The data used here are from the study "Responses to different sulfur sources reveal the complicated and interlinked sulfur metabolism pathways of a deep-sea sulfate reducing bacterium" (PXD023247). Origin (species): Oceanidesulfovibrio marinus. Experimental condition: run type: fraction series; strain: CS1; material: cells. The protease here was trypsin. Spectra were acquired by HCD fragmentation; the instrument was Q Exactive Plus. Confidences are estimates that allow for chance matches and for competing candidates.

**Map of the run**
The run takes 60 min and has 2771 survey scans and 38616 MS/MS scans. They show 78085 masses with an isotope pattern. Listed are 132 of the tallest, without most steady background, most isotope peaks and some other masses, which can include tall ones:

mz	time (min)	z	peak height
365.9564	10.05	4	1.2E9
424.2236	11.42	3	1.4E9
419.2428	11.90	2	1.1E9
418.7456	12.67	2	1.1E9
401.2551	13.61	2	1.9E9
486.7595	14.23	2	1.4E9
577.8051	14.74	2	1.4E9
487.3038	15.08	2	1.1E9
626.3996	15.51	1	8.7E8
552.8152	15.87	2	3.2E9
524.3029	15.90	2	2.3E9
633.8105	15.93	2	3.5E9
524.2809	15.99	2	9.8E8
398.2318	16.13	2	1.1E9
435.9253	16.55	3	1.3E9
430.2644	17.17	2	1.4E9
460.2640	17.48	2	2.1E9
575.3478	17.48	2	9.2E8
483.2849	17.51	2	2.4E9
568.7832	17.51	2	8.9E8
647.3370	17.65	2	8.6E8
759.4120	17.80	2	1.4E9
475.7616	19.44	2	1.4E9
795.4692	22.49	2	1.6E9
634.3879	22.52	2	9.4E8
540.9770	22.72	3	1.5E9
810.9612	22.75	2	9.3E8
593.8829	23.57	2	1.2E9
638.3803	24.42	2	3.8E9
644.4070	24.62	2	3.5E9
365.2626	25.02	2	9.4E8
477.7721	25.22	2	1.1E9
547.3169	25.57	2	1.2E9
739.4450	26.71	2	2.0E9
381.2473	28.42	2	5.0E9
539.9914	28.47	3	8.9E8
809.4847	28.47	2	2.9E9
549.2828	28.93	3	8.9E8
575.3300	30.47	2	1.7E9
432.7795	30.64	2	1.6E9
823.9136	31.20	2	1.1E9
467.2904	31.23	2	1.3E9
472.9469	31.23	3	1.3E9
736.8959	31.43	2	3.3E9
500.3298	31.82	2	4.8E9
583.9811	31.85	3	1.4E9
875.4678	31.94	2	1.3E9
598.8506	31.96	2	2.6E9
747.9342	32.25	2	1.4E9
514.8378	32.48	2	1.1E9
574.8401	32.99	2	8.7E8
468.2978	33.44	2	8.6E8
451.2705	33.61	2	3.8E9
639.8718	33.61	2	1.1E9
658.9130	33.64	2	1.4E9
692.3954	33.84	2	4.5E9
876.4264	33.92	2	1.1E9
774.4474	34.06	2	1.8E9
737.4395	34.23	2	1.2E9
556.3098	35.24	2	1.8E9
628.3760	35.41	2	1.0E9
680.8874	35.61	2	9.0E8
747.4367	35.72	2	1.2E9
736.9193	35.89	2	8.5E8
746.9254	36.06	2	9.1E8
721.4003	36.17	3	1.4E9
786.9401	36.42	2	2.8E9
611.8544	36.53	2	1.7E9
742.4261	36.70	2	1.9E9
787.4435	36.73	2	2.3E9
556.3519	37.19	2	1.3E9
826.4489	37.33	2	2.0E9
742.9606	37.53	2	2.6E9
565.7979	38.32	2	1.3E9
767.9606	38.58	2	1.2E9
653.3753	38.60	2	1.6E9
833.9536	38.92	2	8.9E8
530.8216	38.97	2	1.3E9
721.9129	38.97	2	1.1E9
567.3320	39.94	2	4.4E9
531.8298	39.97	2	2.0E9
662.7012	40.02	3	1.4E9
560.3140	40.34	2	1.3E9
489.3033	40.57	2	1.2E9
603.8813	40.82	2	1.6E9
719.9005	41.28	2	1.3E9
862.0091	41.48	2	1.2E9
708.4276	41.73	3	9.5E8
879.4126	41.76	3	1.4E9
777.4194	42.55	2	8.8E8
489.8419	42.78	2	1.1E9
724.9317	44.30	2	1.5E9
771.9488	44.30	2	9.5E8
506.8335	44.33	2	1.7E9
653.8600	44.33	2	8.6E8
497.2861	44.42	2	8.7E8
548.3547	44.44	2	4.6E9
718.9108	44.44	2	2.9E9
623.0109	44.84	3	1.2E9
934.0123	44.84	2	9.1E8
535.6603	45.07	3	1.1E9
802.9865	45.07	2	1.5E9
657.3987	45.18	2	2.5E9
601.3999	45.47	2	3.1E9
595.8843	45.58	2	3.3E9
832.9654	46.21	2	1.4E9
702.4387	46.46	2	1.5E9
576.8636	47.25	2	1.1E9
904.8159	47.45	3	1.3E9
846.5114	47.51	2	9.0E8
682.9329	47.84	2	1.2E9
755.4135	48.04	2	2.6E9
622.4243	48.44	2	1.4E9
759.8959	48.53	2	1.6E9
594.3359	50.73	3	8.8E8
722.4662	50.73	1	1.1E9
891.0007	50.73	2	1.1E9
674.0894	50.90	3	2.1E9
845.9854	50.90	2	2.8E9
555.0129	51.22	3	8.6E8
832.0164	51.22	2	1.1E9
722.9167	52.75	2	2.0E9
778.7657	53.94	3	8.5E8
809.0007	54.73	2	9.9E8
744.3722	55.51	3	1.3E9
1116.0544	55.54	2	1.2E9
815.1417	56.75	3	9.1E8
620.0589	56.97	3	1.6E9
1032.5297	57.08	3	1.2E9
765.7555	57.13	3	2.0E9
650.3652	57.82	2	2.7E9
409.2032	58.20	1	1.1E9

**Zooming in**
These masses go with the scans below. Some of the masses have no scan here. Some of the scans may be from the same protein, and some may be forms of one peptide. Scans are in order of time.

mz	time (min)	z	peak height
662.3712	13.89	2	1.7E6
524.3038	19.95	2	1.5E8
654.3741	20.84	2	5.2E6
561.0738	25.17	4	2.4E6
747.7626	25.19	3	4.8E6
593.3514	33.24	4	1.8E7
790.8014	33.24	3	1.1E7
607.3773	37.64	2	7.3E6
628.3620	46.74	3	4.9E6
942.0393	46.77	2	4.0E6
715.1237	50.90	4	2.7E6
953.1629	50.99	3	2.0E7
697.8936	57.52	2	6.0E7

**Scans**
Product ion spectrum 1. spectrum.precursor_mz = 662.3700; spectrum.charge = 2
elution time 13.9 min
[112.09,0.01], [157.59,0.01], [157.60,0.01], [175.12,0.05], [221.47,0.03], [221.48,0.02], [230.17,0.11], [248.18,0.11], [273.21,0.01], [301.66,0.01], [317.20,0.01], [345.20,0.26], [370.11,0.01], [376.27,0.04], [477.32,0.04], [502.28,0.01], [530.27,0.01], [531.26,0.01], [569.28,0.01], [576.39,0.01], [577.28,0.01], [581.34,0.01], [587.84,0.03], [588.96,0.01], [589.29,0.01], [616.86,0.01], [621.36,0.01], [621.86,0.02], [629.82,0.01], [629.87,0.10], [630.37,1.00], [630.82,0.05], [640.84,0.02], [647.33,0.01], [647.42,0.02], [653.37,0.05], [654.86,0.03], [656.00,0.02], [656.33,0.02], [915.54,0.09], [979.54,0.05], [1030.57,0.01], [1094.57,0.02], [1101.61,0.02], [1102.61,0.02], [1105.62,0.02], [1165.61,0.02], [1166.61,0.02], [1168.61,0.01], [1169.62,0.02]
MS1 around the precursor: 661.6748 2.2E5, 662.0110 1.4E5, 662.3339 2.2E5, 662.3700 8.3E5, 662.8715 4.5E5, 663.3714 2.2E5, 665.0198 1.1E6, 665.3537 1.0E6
Sequence: [+229.1629]-N[+0.9840]GQM[+15.9949]AVTK[+229.1629] - 99%
Protein: Chemotaxis protein CheA (DQK91_07225, A0A6P1ZIY3)
Fragment annotation:
y1	376.27
y2	477.32
y3	576.39
y4	647.42
y7	979.54
b1	345.20
b3	530.27
y7-CH4SO	915.54
a1	317.20
a3	502.28
prec-CH4SO^2+	630.37
prec-H2O^2+	653.37
tag ion	230.17

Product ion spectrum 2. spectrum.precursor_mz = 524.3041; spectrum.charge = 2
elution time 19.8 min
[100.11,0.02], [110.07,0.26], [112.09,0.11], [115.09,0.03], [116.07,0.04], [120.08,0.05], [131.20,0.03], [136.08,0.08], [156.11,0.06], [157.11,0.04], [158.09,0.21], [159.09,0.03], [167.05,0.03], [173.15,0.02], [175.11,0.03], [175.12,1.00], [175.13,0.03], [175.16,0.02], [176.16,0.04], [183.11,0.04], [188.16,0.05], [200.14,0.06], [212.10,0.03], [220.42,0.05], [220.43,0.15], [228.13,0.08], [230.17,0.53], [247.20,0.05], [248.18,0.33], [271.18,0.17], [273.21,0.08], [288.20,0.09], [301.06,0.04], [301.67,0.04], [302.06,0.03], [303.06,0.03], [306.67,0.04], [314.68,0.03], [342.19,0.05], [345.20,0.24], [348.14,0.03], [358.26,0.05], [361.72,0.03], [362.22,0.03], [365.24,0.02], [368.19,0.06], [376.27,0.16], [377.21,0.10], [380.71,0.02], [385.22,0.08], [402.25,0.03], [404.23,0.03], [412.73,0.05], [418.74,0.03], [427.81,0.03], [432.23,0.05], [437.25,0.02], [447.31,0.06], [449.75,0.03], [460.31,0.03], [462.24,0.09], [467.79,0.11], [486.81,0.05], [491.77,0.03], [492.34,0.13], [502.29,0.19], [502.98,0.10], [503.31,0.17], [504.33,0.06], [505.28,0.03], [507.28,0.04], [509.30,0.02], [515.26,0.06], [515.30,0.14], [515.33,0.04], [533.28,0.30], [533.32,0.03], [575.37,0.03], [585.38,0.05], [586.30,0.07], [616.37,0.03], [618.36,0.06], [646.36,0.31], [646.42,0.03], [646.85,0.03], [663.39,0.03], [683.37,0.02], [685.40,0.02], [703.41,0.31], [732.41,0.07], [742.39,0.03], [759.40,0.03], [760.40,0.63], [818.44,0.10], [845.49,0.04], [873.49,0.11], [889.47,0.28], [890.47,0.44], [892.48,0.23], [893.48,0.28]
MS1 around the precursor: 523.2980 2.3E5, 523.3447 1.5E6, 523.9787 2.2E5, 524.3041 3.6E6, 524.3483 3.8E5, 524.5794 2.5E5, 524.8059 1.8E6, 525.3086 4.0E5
Sequence: [+229.1629]-DSTLNIR - 99%
Protein: Chemotaxis protein CheA (DQK91_07225, A0A6P1ZIY3)
Fragment annotation:
y1	175.12
y2	288.20
y3	402.25
y4	515.33
y6	703.41
b1	345.20
b2	432.23
b3	533.28
b4	646.36
b5	760.40
b6	873.49
y1-H2O	157.11
y1-NH3	158.09
y2-NH3	271.18
y3-NH3	385.22
y6-H2O	685.40
b3-H2O	515.26
b5-H2O	742.39
a2	404.23
a3	505.28
a4	618.36
a5	732.41
a6	845.49
prec-H2O^2+	515.30
imm(R-NH3)	112.09
tag ion	230.17

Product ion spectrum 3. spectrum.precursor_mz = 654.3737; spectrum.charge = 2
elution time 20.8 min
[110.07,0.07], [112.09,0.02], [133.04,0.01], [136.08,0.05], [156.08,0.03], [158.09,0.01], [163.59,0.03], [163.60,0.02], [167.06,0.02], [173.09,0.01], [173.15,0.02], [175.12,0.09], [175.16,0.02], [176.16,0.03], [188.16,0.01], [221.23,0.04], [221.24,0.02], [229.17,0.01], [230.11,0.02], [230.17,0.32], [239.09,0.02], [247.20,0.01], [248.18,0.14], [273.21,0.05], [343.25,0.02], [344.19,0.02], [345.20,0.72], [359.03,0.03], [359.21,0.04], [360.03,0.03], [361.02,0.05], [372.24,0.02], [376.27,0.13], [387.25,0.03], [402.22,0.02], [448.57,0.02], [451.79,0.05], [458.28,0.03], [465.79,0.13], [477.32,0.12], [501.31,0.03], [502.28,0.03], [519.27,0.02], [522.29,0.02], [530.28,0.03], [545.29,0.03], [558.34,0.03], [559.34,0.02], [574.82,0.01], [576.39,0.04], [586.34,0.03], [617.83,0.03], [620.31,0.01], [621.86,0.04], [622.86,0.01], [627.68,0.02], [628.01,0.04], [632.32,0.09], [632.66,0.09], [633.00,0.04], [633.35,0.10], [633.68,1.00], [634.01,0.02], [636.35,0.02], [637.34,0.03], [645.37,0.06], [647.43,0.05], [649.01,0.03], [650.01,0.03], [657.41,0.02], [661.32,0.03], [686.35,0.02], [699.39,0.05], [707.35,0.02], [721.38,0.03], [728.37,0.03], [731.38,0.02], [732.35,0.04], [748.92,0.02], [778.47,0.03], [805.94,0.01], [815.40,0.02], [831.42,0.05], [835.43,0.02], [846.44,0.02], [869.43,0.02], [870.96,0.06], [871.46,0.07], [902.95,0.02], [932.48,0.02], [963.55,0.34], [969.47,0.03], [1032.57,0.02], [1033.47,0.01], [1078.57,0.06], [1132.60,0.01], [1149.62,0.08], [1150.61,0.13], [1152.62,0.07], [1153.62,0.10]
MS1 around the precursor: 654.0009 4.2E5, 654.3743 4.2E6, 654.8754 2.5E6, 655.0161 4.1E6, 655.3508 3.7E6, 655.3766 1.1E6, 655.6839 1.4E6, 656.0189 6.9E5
Compared with scan 1, this peptide measures about 15.99 Da lighter. Recurring here: that scan's b1, b3, y1, y2, y3 and y4. Shifted by that mass: that scan's y7 to 963.55.
Sequence: [+229.1629]-N[+0.9840]GQMAVTK[+229.1629] - 99%
Protein: Chemotaxis protein CheA (DQK91_07225, A0A6P1ZIY3)
Fragment annotation:
y1	376.27
y2	477.32
y3	576.39
y4	647.43
y5	778.47
y7	963.55
b1	345.20
b2	402.22
b3	530.28
b4	661.32
b5	732.35
b6	831.42
b7	932.48
prec-H2O^2+	645.37
tag ion	230.17

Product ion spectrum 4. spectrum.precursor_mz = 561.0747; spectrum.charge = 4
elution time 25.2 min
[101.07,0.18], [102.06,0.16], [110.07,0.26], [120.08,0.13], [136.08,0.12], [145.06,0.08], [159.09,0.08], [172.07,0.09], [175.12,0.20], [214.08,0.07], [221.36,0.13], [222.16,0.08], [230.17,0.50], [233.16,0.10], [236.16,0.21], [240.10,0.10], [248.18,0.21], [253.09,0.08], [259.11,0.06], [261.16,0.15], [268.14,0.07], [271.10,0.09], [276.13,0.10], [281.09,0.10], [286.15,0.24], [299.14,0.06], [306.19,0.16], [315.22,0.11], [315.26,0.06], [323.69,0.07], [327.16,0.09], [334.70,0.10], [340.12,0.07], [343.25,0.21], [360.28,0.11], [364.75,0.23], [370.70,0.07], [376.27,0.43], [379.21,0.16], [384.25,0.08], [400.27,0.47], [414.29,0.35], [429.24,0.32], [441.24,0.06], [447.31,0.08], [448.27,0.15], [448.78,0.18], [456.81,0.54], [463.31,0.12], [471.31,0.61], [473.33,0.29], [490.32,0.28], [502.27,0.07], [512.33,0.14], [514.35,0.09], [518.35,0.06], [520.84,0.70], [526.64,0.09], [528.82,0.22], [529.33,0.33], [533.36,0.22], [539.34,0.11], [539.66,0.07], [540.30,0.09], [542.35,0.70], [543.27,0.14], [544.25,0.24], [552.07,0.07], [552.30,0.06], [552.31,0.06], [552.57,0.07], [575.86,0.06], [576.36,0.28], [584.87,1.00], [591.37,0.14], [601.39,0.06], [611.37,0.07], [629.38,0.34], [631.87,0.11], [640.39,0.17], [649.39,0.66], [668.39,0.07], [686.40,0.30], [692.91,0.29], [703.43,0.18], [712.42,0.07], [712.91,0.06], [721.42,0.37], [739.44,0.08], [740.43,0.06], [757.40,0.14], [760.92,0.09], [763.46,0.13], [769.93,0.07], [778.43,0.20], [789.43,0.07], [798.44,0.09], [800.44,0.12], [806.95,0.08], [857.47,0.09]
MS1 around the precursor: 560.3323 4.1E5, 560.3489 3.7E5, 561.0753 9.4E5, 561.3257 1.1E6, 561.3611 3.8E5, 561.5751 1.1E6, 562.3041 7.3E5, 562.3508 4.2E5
Sequence: [+229.1629]-LQASGNGSEQQLAVRPK[+229.1629] - 99%
Protein: Chemotaxis protein CheA (DQK91_07225, A0A6P1ZIY3)
Fragment annotation:
y1	376.27
y2	473.33
y3^2+	315.22
y4^2+	364.75
y5^2+	400.27
y6^2+	456.81
y7^2+	520.84
y8^2+	584.87
y9^2+	649.39
y10^2+	692.91
y11^2+	721.42
y13^2+	806.95
b1	343.25
b2	471.31
b3	542.35
b4	629.38
b5	686.40
b6	800.44
b7	857.47
y7-NH3^2+	512.33
y8-NH3^2+	576.36
y9-H2O^2+	640.39
y11-H2O^2+	712.42
y11-NH3^2+	712.91
y12-NH3^2+	769.93
y13-NH3^2+	798.44
b4-H2O	611.37
b5-H2O	668.39
a1	315.26
a3	514.35
a4	601.39
internal-SG	145.06
internal-GN	172.07
internal-SGN	259.11
imm(Q)	101.07
imm(E)	102.06
tag ion	230.17

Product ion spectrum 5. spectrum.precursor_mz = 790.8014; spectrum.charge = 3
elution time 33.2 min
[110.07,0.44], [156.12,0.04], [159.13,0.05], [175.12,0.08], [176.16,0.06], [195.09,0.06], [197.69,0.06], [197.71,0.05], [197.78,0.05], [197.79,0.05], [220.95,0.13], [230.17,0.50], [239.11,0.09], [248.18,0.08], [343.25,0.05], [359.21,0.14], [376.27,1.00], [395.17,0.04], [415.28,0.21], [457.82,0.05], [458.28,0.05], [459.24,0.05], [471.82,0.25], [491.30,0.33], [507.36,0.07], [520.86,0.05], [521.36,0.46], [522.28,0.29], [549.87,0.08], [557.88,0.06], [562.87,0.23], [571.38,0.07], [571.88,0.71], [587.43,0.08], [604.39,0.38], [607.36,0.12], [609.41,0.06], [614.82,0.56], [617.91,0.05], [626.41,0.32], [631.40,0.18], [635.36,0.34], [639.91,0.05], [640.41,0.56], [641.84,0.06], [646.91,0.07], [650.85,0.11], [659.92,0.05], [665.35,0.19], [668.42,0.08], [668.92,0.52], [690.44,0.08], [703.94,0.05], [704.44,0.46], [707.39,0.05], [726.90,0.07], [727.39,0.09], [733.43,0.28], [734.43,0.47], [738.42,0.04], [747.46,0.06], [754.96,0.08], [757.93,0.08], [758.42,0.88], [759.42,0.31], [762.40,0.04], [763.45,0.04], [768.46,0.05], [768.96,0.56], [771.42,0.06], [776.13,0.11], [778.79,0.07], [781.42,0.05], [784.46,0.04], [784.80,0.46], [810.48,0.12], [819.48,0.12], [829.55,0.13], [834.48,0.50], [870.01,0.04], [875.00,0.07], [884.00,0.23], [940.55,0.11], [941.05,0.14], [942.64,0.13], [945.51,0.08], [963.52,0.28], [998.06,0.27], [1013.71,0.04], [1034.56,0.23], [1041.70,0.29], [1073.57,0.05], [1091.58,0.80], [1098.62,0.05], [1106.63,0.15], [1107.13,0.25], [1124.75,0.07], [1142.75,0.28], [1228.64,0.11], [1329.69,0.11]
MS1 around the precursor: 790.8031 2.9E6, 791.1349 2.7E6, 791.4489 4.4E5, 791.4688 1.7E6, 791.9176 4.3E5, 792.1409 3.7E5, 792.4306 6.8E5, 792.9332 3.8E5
Sequence: [+229.1629]-K[+229.1629]IELVTHGAETELDK[+229.1629] - 99%
Protein: Chemotaxis protein CheA (DQK91_07225, A0A6P1ZIY3)
Fragment annotation:
y1	376.27
y2	491.30
y3	604.39
y4	733.43
y5	834.48
y6	963.52
y7	1034.56
y8	1091.58
y9	1228.64
y9^2+	614.82
y10	1329.69
y10^2+	665.35
y12^2+	771.42
b1	587.43
b3	829.55
b3^2+	415.28
b4	942.64
b4^2+	471.82
b5	1041.70
b5^2+	521.36
b6	1142.75
b6^2+	571.88
b7^2+	640.41
b8^2+	668.92
b9^2+	704.44
b10^2+	768.96
b11^2+	819.48
b12^2+	884.00
b13^2+	940.55
b14^2+	998.06
y6-H2O	945.51
y8-H2O	1073.57
b6-H2O	1124.75
b6-H2O^2+	562.87
b7-H2O^2+	631.40
b8-H2O^2+	659.92
b11-H2O^2+	810.48
b12-H2O^2+	875.00
a5	1013.71
prec-H2O^3+	784.80
internal-HG	195.09
internal-TH	239.11
internal-HGAE	395.17
imm(H)	110.07
tag ion	230.17
b13^2+ M+1	941.05

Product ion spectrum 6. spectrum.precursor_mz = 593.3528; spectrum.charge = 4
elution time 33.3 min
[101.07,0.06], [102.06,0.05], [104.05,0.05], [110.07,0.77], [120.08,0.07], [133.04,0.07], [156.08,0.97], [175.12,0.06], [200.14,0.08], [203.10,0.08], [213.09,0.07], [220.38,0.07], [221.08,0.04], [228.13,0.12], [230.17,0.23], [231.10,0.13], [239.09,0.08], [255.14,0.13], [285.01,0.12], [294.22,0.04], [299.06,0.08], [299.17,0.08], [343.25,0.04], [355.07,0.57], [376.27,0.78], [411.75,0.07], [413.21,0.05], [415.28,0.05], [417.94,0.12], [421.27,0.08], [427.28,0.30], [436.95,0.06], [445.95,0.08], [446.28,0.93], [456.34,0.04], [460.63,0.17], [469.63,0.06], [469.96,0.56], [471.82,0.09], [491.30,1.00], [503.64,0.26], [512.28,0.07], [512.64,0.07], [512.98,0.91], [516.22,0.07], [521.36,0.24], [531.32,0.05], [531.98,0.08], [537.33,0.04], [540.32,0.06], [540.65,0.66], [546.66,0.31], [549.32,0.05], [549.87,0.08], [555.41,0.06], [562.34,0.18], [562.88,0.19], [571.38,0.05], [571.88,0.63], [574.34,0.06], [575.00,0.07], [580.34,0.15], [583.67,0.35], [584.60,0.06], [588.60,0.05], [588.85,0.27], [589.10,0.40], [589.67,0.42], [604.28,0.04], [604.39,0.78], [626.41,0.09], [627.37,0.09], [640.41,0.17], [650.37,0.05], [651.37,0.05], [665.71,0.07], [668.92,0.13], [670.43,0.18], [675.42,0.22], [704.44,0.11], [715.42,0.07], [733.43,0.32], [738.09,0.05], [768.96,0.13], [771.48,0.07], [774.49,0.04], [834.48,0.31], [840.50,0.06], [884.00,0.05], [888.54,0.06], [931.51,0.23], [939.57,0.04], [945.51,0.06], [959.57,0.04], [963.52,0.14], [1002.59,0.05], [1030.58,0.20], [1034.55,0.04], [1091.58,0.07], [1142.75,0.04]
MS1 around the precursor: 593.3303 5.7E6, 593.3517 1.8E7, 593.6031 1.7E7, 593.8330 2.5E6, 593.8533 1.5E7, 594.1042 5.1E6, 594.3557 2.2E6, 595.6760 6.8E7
The same neutral mass as scan 5, at another charge and at about the same time. Shared peaks include that scan's y1, y2, y3, y4, y5, y6, y7 and y8.
Sequence: [+229.1629]-K[+229.1629]IELVTHGAETELDK[+229.1629] - 99%
Protein: Chemotaxis protein CheA (DQK91_07225, A0A6P1ZIY3)
Fragment annotation:
y1	376.27
y2	491.30
y3	604.39
y4	733.43
y5	834.48
y6	963.52
y7	1034.55
y8	1091.58
b1^2+	294.22
b3^2+	415.28
b4^2+	471.82
b5^2+	521.36
b6	1142.75
b6^2+	571.88
b7^2+	640.41
b7^3+	427.28
b8^2+	668.92
b8^3+	446.28
b9^2+	704.44
b9^3+	469.96
b10^2+	768.96
b10^3+	512.98
b11^3+	546.66
b12^2+	884.00
b12^3+	589.67
b13^3+	627.37
b14^3+	665.71
y4-H2O	715.42
y6-H2O	945.51
b6-H2O^2+	562.88
prec-H2O^4+	588.85
prec-NH3^4+	589.10
internal-ET-CO	203.10
internal-ET-H2O	213.09
internal-ET	231.10
imm(E)	102.06
imm(H)	110.07
tag ion	230.17

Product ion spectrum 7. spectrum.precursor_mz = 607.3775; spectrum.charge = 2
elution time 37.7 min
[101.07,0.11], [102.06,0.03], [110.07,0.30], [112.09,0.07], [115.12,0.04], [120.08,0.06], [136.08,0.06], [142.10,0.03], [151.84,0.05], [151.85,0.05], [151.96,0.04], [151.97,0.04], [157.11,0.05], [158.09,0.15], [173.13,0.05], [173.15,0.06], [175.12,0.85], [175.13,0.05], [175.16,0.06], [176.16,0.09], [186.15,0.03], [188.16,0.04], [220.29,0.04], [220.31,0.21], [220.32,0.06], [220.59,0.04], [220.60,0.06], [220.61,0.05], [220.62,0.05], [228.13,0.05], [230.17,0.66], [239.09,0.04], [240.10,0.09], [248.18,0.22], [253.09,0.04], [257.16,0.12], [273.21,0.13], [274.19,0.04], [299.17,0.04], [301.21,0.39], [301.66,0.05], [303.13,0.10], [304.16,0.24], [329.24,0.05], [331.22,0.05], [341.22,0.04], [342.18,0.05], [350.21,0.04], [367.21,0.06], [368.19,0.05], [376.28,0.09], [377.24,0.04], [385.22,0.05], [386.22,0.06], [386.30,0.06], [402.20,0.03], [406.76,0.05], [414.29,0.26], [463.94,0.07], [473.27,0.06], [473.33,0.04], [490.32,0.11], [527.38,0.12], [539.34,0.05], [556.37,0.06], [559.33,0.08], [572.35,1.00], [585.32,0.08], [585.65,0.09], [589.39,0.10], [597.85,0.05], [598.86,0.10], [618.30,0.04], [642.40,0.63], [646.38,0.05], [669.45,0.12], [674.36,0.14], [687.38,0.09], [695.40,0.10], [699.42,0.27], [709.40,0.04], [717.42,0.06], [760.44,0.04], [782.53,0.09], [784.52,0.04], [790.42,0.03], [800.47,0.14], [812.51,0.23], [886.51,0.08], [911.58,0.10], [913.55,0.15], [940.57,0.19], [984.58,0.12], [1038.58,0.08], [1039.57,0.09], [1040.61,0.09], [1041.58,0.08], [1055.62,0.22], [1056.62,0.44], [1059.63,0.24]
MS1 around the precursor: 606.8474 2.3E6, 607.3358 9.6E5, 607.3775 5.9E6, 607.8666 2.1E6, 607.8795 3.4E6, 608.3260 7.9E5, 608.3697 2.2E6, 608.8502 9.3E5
Sequence: [+229.1629]-AIIDGLQVR - 99%
Protein: Chemotaxis protein CheA (DQK91_07225, A0A6P1ZIY3)
Fragment annotation:
y1	175.12
y2	274.19
y5	572.35
y6	687.38
y7	800.47
y8	913.55
b1	301.21
b2	414.29
b3	527.38
b4	642.40
b5	699.42
b6	812.51
b7	940.57
y1-H2O	157.11
y1-NH3	158.09
y2-NH3	257.16
y3-NH3	385.22
a1	273.21
a2	386.30
a6	784.52
prec-NH3^2+	598.86
internal-QV	228.13
internal-GLQ	299.17
internal-LQV	341.22
imm(Q)	101.07
imm(R-NH3)	112.09
tag ion	230.17

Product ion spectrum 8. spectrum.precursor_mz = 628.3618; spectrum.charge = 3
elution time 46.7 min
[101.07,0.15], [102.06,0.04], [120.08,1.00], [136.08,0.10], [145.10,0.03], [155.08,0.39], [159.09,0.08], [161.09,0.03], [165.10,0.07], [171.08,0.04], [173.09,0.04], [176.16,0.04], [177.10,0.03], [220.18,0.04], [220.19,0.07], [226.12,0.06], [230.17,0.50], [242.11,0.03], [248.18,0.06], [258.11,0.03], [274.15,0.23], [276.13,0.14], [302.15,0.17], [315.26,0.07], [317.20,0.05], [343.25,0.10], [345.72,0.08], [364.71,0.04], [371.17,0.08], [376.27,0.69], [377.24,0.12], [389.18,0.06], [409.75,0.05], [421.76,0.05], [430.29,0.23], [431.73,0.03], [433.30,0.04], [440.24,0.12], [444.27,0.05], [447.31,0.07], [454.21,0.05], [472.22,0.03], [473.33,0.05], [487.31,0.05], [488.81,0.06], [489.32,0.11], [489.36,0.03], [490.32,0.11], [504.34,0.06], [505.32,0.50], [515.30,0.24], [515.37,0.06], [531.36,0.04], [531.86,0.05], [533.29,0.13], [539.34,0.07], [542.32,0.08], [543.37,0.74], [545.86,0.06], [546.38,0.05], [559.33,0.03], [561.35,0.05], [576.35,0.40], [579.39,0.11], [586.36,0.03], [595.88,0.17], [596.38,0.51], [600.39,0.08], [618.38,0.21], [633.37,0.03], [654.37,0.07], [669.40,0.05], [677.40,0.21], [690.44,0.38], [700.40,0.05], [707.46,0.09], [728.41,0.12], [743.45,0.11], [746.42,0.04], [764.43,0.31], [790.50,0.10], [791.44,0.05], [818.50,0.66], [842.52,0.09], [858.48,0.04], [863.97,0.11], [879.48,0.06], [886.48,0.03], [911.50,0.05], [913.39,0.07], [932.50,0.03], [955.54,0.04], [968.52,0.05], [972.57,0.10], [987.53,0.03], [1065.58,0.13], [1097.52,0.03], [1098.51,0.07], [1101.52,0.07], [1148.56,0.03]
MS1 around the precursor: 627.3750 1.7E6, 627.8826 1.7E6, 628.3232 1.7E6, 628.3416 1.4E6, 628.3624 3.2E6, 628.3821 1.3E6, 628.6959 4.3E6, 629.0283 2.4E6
Sequence: [+229.1629]-SLIFQPGFSTAEK[+229.1629] - 99%
Protein: Chemotaxis protein CheA (DQK91_07225, A0A6P1ZIY3)
Fragment annotation:
y1	376.27
y2	505.32
y3	576.35
y4	677.40
y5	764.43
y6	911.50
y7	968.52
y8	1065.58
y8^2+	533.29
b1	317.20
b2	430.29
b3	543.37
b4	690.44
b5	818.50
b7	972.57
y2-H2O	487.31
y3-NH3	559.33
y5-H2O	746.42
b7-NH3	955.54
a3	515.37
a5	790.50
internal-TA-CO	145.10
internal-PG	155.08
internal-TA	173.09
internal-QP	226.12
internal-FQ	276.13
internal-PGF	302.15
internal-PGFS	389.18
imm(Q)	101.07
imm(E)	102.06
imm(F)	120.08
tag ion	230.17

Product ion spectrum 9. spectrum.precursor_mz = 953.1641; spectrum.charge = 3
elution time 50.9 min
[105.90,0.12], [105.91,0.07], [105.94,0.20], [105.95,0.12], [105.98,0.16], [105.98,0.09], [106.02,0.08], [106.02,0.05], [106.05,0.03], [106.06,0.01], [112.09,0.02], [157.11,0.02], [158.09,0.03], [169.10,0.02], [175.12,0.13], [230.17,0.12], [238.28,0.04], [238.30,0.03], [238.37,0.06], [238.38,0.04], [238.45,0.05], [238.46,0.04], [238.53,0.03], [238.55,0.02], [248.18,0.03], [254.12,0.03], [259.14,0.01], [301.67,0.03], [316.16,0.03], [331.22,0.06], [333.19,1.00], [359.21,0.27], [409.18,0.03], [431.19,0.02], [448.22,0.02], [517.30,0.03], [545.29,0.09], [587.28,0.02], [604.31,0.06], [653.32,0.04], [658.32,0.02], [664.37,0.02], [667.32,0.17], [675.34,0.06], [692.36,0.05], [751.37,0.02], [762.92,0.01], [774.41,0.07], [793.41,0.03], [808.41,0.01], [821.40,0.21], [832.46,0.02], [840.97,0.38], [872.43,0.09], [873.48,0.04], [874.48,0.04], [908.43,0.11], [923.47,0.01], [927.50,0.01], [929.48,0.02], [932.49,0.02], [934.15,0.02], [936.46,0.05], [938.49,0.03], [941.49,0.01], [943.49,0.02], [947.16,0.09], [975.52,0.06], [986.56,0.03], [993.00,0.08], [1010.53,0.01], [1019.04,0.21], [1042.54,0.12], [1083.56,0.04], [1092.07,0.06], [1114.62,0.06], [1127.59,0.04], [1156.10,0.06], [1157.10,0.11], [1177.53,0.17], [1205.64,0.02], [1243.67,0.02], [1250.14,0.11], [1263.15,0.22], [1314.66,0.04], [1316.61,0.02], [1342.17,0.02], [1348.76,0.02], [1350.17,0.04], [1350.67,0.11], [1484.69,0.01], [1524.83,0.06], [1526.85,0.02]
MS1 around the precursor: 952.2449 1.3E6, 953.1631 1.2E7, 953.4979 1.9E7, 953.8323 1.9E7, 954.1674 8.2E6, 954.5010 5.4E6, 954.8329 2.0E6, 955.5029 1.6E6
Sequence: [+229.1629]-EWFESPGDRPAIEQIVVAGVDGTR - 99%
Protein: Chemotaxis protein CheA (DQK91_07225, A0A6P1ZIY3)
Fragment annotation:
y1	175.12
y3	333.19
y4	448.22
y6	604.31
y7	675.34
y8	774.41
y9	873.48
y10	986.56
y11	1114.62
y12	1243.67
y15	1524.83
y15^2+	762.92
y16^2+	840.97
y19^2+	975.52
y20^2+	1019.04
y21^2+	1083.56
y22^2+	1157.10
y23^2+	1250.14
b1	359.21
b2	545.29
b3	692.36
b4	821.40
b5	908.43
b8	1177.53
b9^2+	667.32
b11^2+	751.37
b13^2+	872.43
b14^2+	936.46
b15^2+	993.00
b16^2+	1042.54
b17^2+	1092.07
b18^2+	1127.59
b19^2+	1156.10
b20^2+	1205.64
b21^2+	1263.15
y1-H2O	157.11
y1-NH3	158.09
y2-NH3	259.14
y3-NH3	316.16
y4-NH3	431.19
y6-NH3	587.28
y7-NH3	658.32
y16-NH3^2+	832.46
y20-NH3^2+	1010.53
b9-NH3	1316.61
b11-NH3	1484.69
a1	331.22
a2	517.30
a3	664.37
a4	793.41
prec-H2O^3+	947.16
internal-PA	169.10
imm(R-NH3)	112.09
tag ion	230.17
y9 M+1	874.48

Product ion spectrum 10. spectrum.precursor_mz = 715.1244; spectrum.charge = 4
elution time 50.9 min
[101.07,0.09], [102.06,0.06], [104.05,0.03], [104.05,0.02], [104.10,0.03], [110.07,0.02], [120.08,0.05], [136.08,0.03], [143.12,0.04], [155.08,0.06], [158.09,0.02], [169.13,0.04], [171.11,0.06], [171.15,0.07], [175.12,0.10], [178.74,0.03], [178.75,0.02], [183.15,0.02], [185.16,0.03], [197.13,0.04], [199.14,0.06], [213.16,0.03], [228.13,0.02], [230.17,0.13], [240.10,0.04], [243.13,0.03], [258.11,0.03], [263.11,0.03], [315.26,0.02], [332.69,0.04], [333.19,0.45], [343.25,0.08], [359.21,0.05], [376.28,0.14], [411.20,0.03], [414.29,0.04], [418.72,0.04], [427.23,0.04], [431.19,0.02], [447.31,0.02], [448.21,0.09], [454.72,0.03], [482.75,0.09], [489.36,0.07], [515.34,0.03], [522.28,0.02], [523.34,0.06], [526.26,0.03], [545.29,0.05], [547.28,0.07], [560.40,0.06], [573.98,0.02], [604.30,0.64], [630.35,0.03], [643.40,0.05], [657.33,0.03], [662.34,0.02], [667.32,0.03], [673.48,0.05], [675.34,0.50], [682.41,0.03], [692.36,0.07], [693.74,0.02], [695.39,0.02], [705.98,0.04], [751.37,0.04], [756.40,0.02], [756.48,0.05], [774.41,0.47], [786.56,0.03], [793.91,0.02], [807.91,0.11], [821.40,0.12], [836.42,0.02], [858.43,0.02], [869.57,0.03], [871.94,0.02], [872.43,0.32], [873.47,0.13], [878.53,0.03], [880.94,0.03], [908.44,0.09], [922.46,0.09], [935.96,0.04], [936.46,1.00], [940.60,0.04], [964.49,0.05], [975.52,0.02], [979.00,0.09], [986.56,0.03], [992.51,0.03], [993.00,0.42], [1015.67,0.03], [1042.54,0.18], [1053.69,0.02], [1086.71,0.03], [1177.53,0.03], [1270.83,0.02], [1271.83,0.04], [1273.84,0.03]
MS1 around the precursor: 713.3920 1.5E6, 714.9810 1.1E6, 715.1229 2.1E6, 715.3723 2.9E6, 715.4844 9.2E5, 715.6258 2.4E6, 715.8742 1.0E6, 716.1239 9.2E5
Same neutral mass as scan 9, at another charge and at about the same time. Shared peaks include that scan's y3, y4, y6, y7, y8, y9, y10 and y19^2+.
Sequence: [+229.1629]-EWFESPGDRPAIEQIVVAGVDGTR - 99%
Protein: Chemotaxis protein CheA (DQK91_07225, A0A6P1ZIY3)
Fragment annotation:
y1	175.12
y3	333.19
y4	448.21
y5	547.28
y6	604.30
y7	675.34
y8	774.41
y9	873.47
y10	986.56
y19^2+	975.52
b1	359.21
b2	545.29
b3	692.36
b4	821.40
b5	908.44
b8	1177.53
b9^2+	667.32
b11^2+	751.37
b12^2+	807.91
b13^2+	872.43
b14^2+	936.46
b15^2+	993.00
b16^2+	1042.54
y1-NH3	158.09
y4-NH3	431.19
y7-H2O	657.33
y8-H2O	756.40
internal-VA-CO	143.12
internal-PG	155.08
internal-VA	171.11
internal-VV-CO	171.15
internal-IV-CO	185.16
internal-VV	199.14
internal-IV	213.16
internal-VAG	228.13
internal-EQ-H2O	240.10
internal-IE	243.13
internal-EQ	258.11
imm(Q)	101.07
imm(E)	102.06
imm(F)	120.08
tag ion	230.17

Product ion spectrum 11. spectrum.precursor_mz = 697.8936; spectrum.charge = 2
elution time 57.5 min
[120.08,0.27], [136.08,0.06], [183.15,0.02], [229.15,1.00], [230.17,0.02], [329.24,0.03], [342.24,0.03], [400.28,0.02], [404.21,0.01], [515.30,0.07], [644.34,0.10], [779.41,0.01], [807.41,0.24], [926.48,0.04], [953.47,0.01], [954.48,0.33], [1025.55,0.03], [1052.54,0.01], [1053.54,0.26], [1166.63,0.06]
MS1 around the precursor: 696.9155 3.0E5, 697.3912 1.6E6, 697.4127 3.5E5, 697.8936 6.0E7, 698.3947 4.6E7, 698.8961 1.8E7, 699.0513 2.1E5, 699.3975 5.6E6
Sequence: [+229.1629]-VADEYFVIPL - 99%
Protein: Chemotaxis protein CheA (DQK91_07225, A0A6P1ZIY3)
Fragment annotation:
y2	229.15
y3	342.24
b1	329.24
b2	400.28
b3	515.30
b4	644.34
b5	807.41
b6	954.48
b7	1053.54
b8	1166.63
a5	779.41
a6	926.48
a7	1025.55
imm(F)	120.08
imm(Y)	136.08
tag ion	230.17

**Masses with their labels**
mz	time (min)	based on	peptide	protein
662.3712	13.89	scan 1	[+229.1629]-N[+0.9840]GQM[+15.9949]AVTK[+229.1629]	Chemotaxis protein CheA (A0A6P1ZIY3)
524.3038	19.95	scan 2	[+229.1629]-DSTLNIR	Chemotaxis protein CheA (A0A6P1ZIY3)
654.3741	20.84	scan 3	[+229.1629]-N[+0.9840]GQMAVTK[+229.1629]	Chemotaxis protein CheA (A0A6P1ZIY3)
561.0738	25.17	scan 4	[+229.1629]-LQASGNGSEQQLAVRPK[+229.1629]	Chemotaxis protein CheA (A0A6P1ZIY3)
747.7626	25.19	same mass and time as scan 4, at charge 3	[+229.1629]-LQASGNGSEQQLAVRPK[+229.1629]	Chemotaxis protein CheA (A0A6P1ZIY3)
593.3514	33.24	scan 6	[+229.1629]-K[+229.1629]IELVTHGAETELDK[+229.1629]	Chemotaxis protein CheA (A0A6P1ZIY3)
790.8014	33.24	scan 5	[+229.1629]-K[+229.1629]IELVTHGAETELDK[+229.1629]	Chemotaxis protein CheA (A0A6P1ZIY3)
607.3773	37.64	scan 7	[+229.1629]-AIIDGLQVR	Chemotaxis protein CheA (A0A6P1ZIY3)
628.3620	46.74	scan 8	[+229.1629]-SLIFQPGFSTAEK[+229.1629]	Chemotaxis protein CheA (A0A6P1ZIY3)
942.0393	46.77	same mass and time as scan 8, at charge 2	[+229.1629]-SLIFQPGFSTAEK[+229.1629]	Chemotaxis protein CheA (A0A6P1ZIY3)
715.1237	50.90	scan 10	[+229.1629]-EWFESPGDRPAIEQIVVAGVDGTR	Chemotaxis protein CheA (A0A6P1ZIY3)
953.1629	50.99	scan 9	[+229.1629]-EWFESPGDRPAIEQIVVAGVDGTR	Chemotaxis protein CheA (A0A6P1ZIY3)
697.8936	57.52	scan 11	[+229.1629]-VADEYFVIPL	Chemotaxis protein CheA (A0A6P1ZIY3)

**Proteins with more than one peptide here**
- Scans 1, 2, 3, 4, 5, 6, 7, 8, 9, 10 and 11: 8 peptides of Chemotaxis protein CheA (DQK91_07225, A0A6P1ZIY3). These scans cover residues 77-84, 375-381, 406-420, 509-521, 567-585, 604-620 and 640-663 of its 720 residues.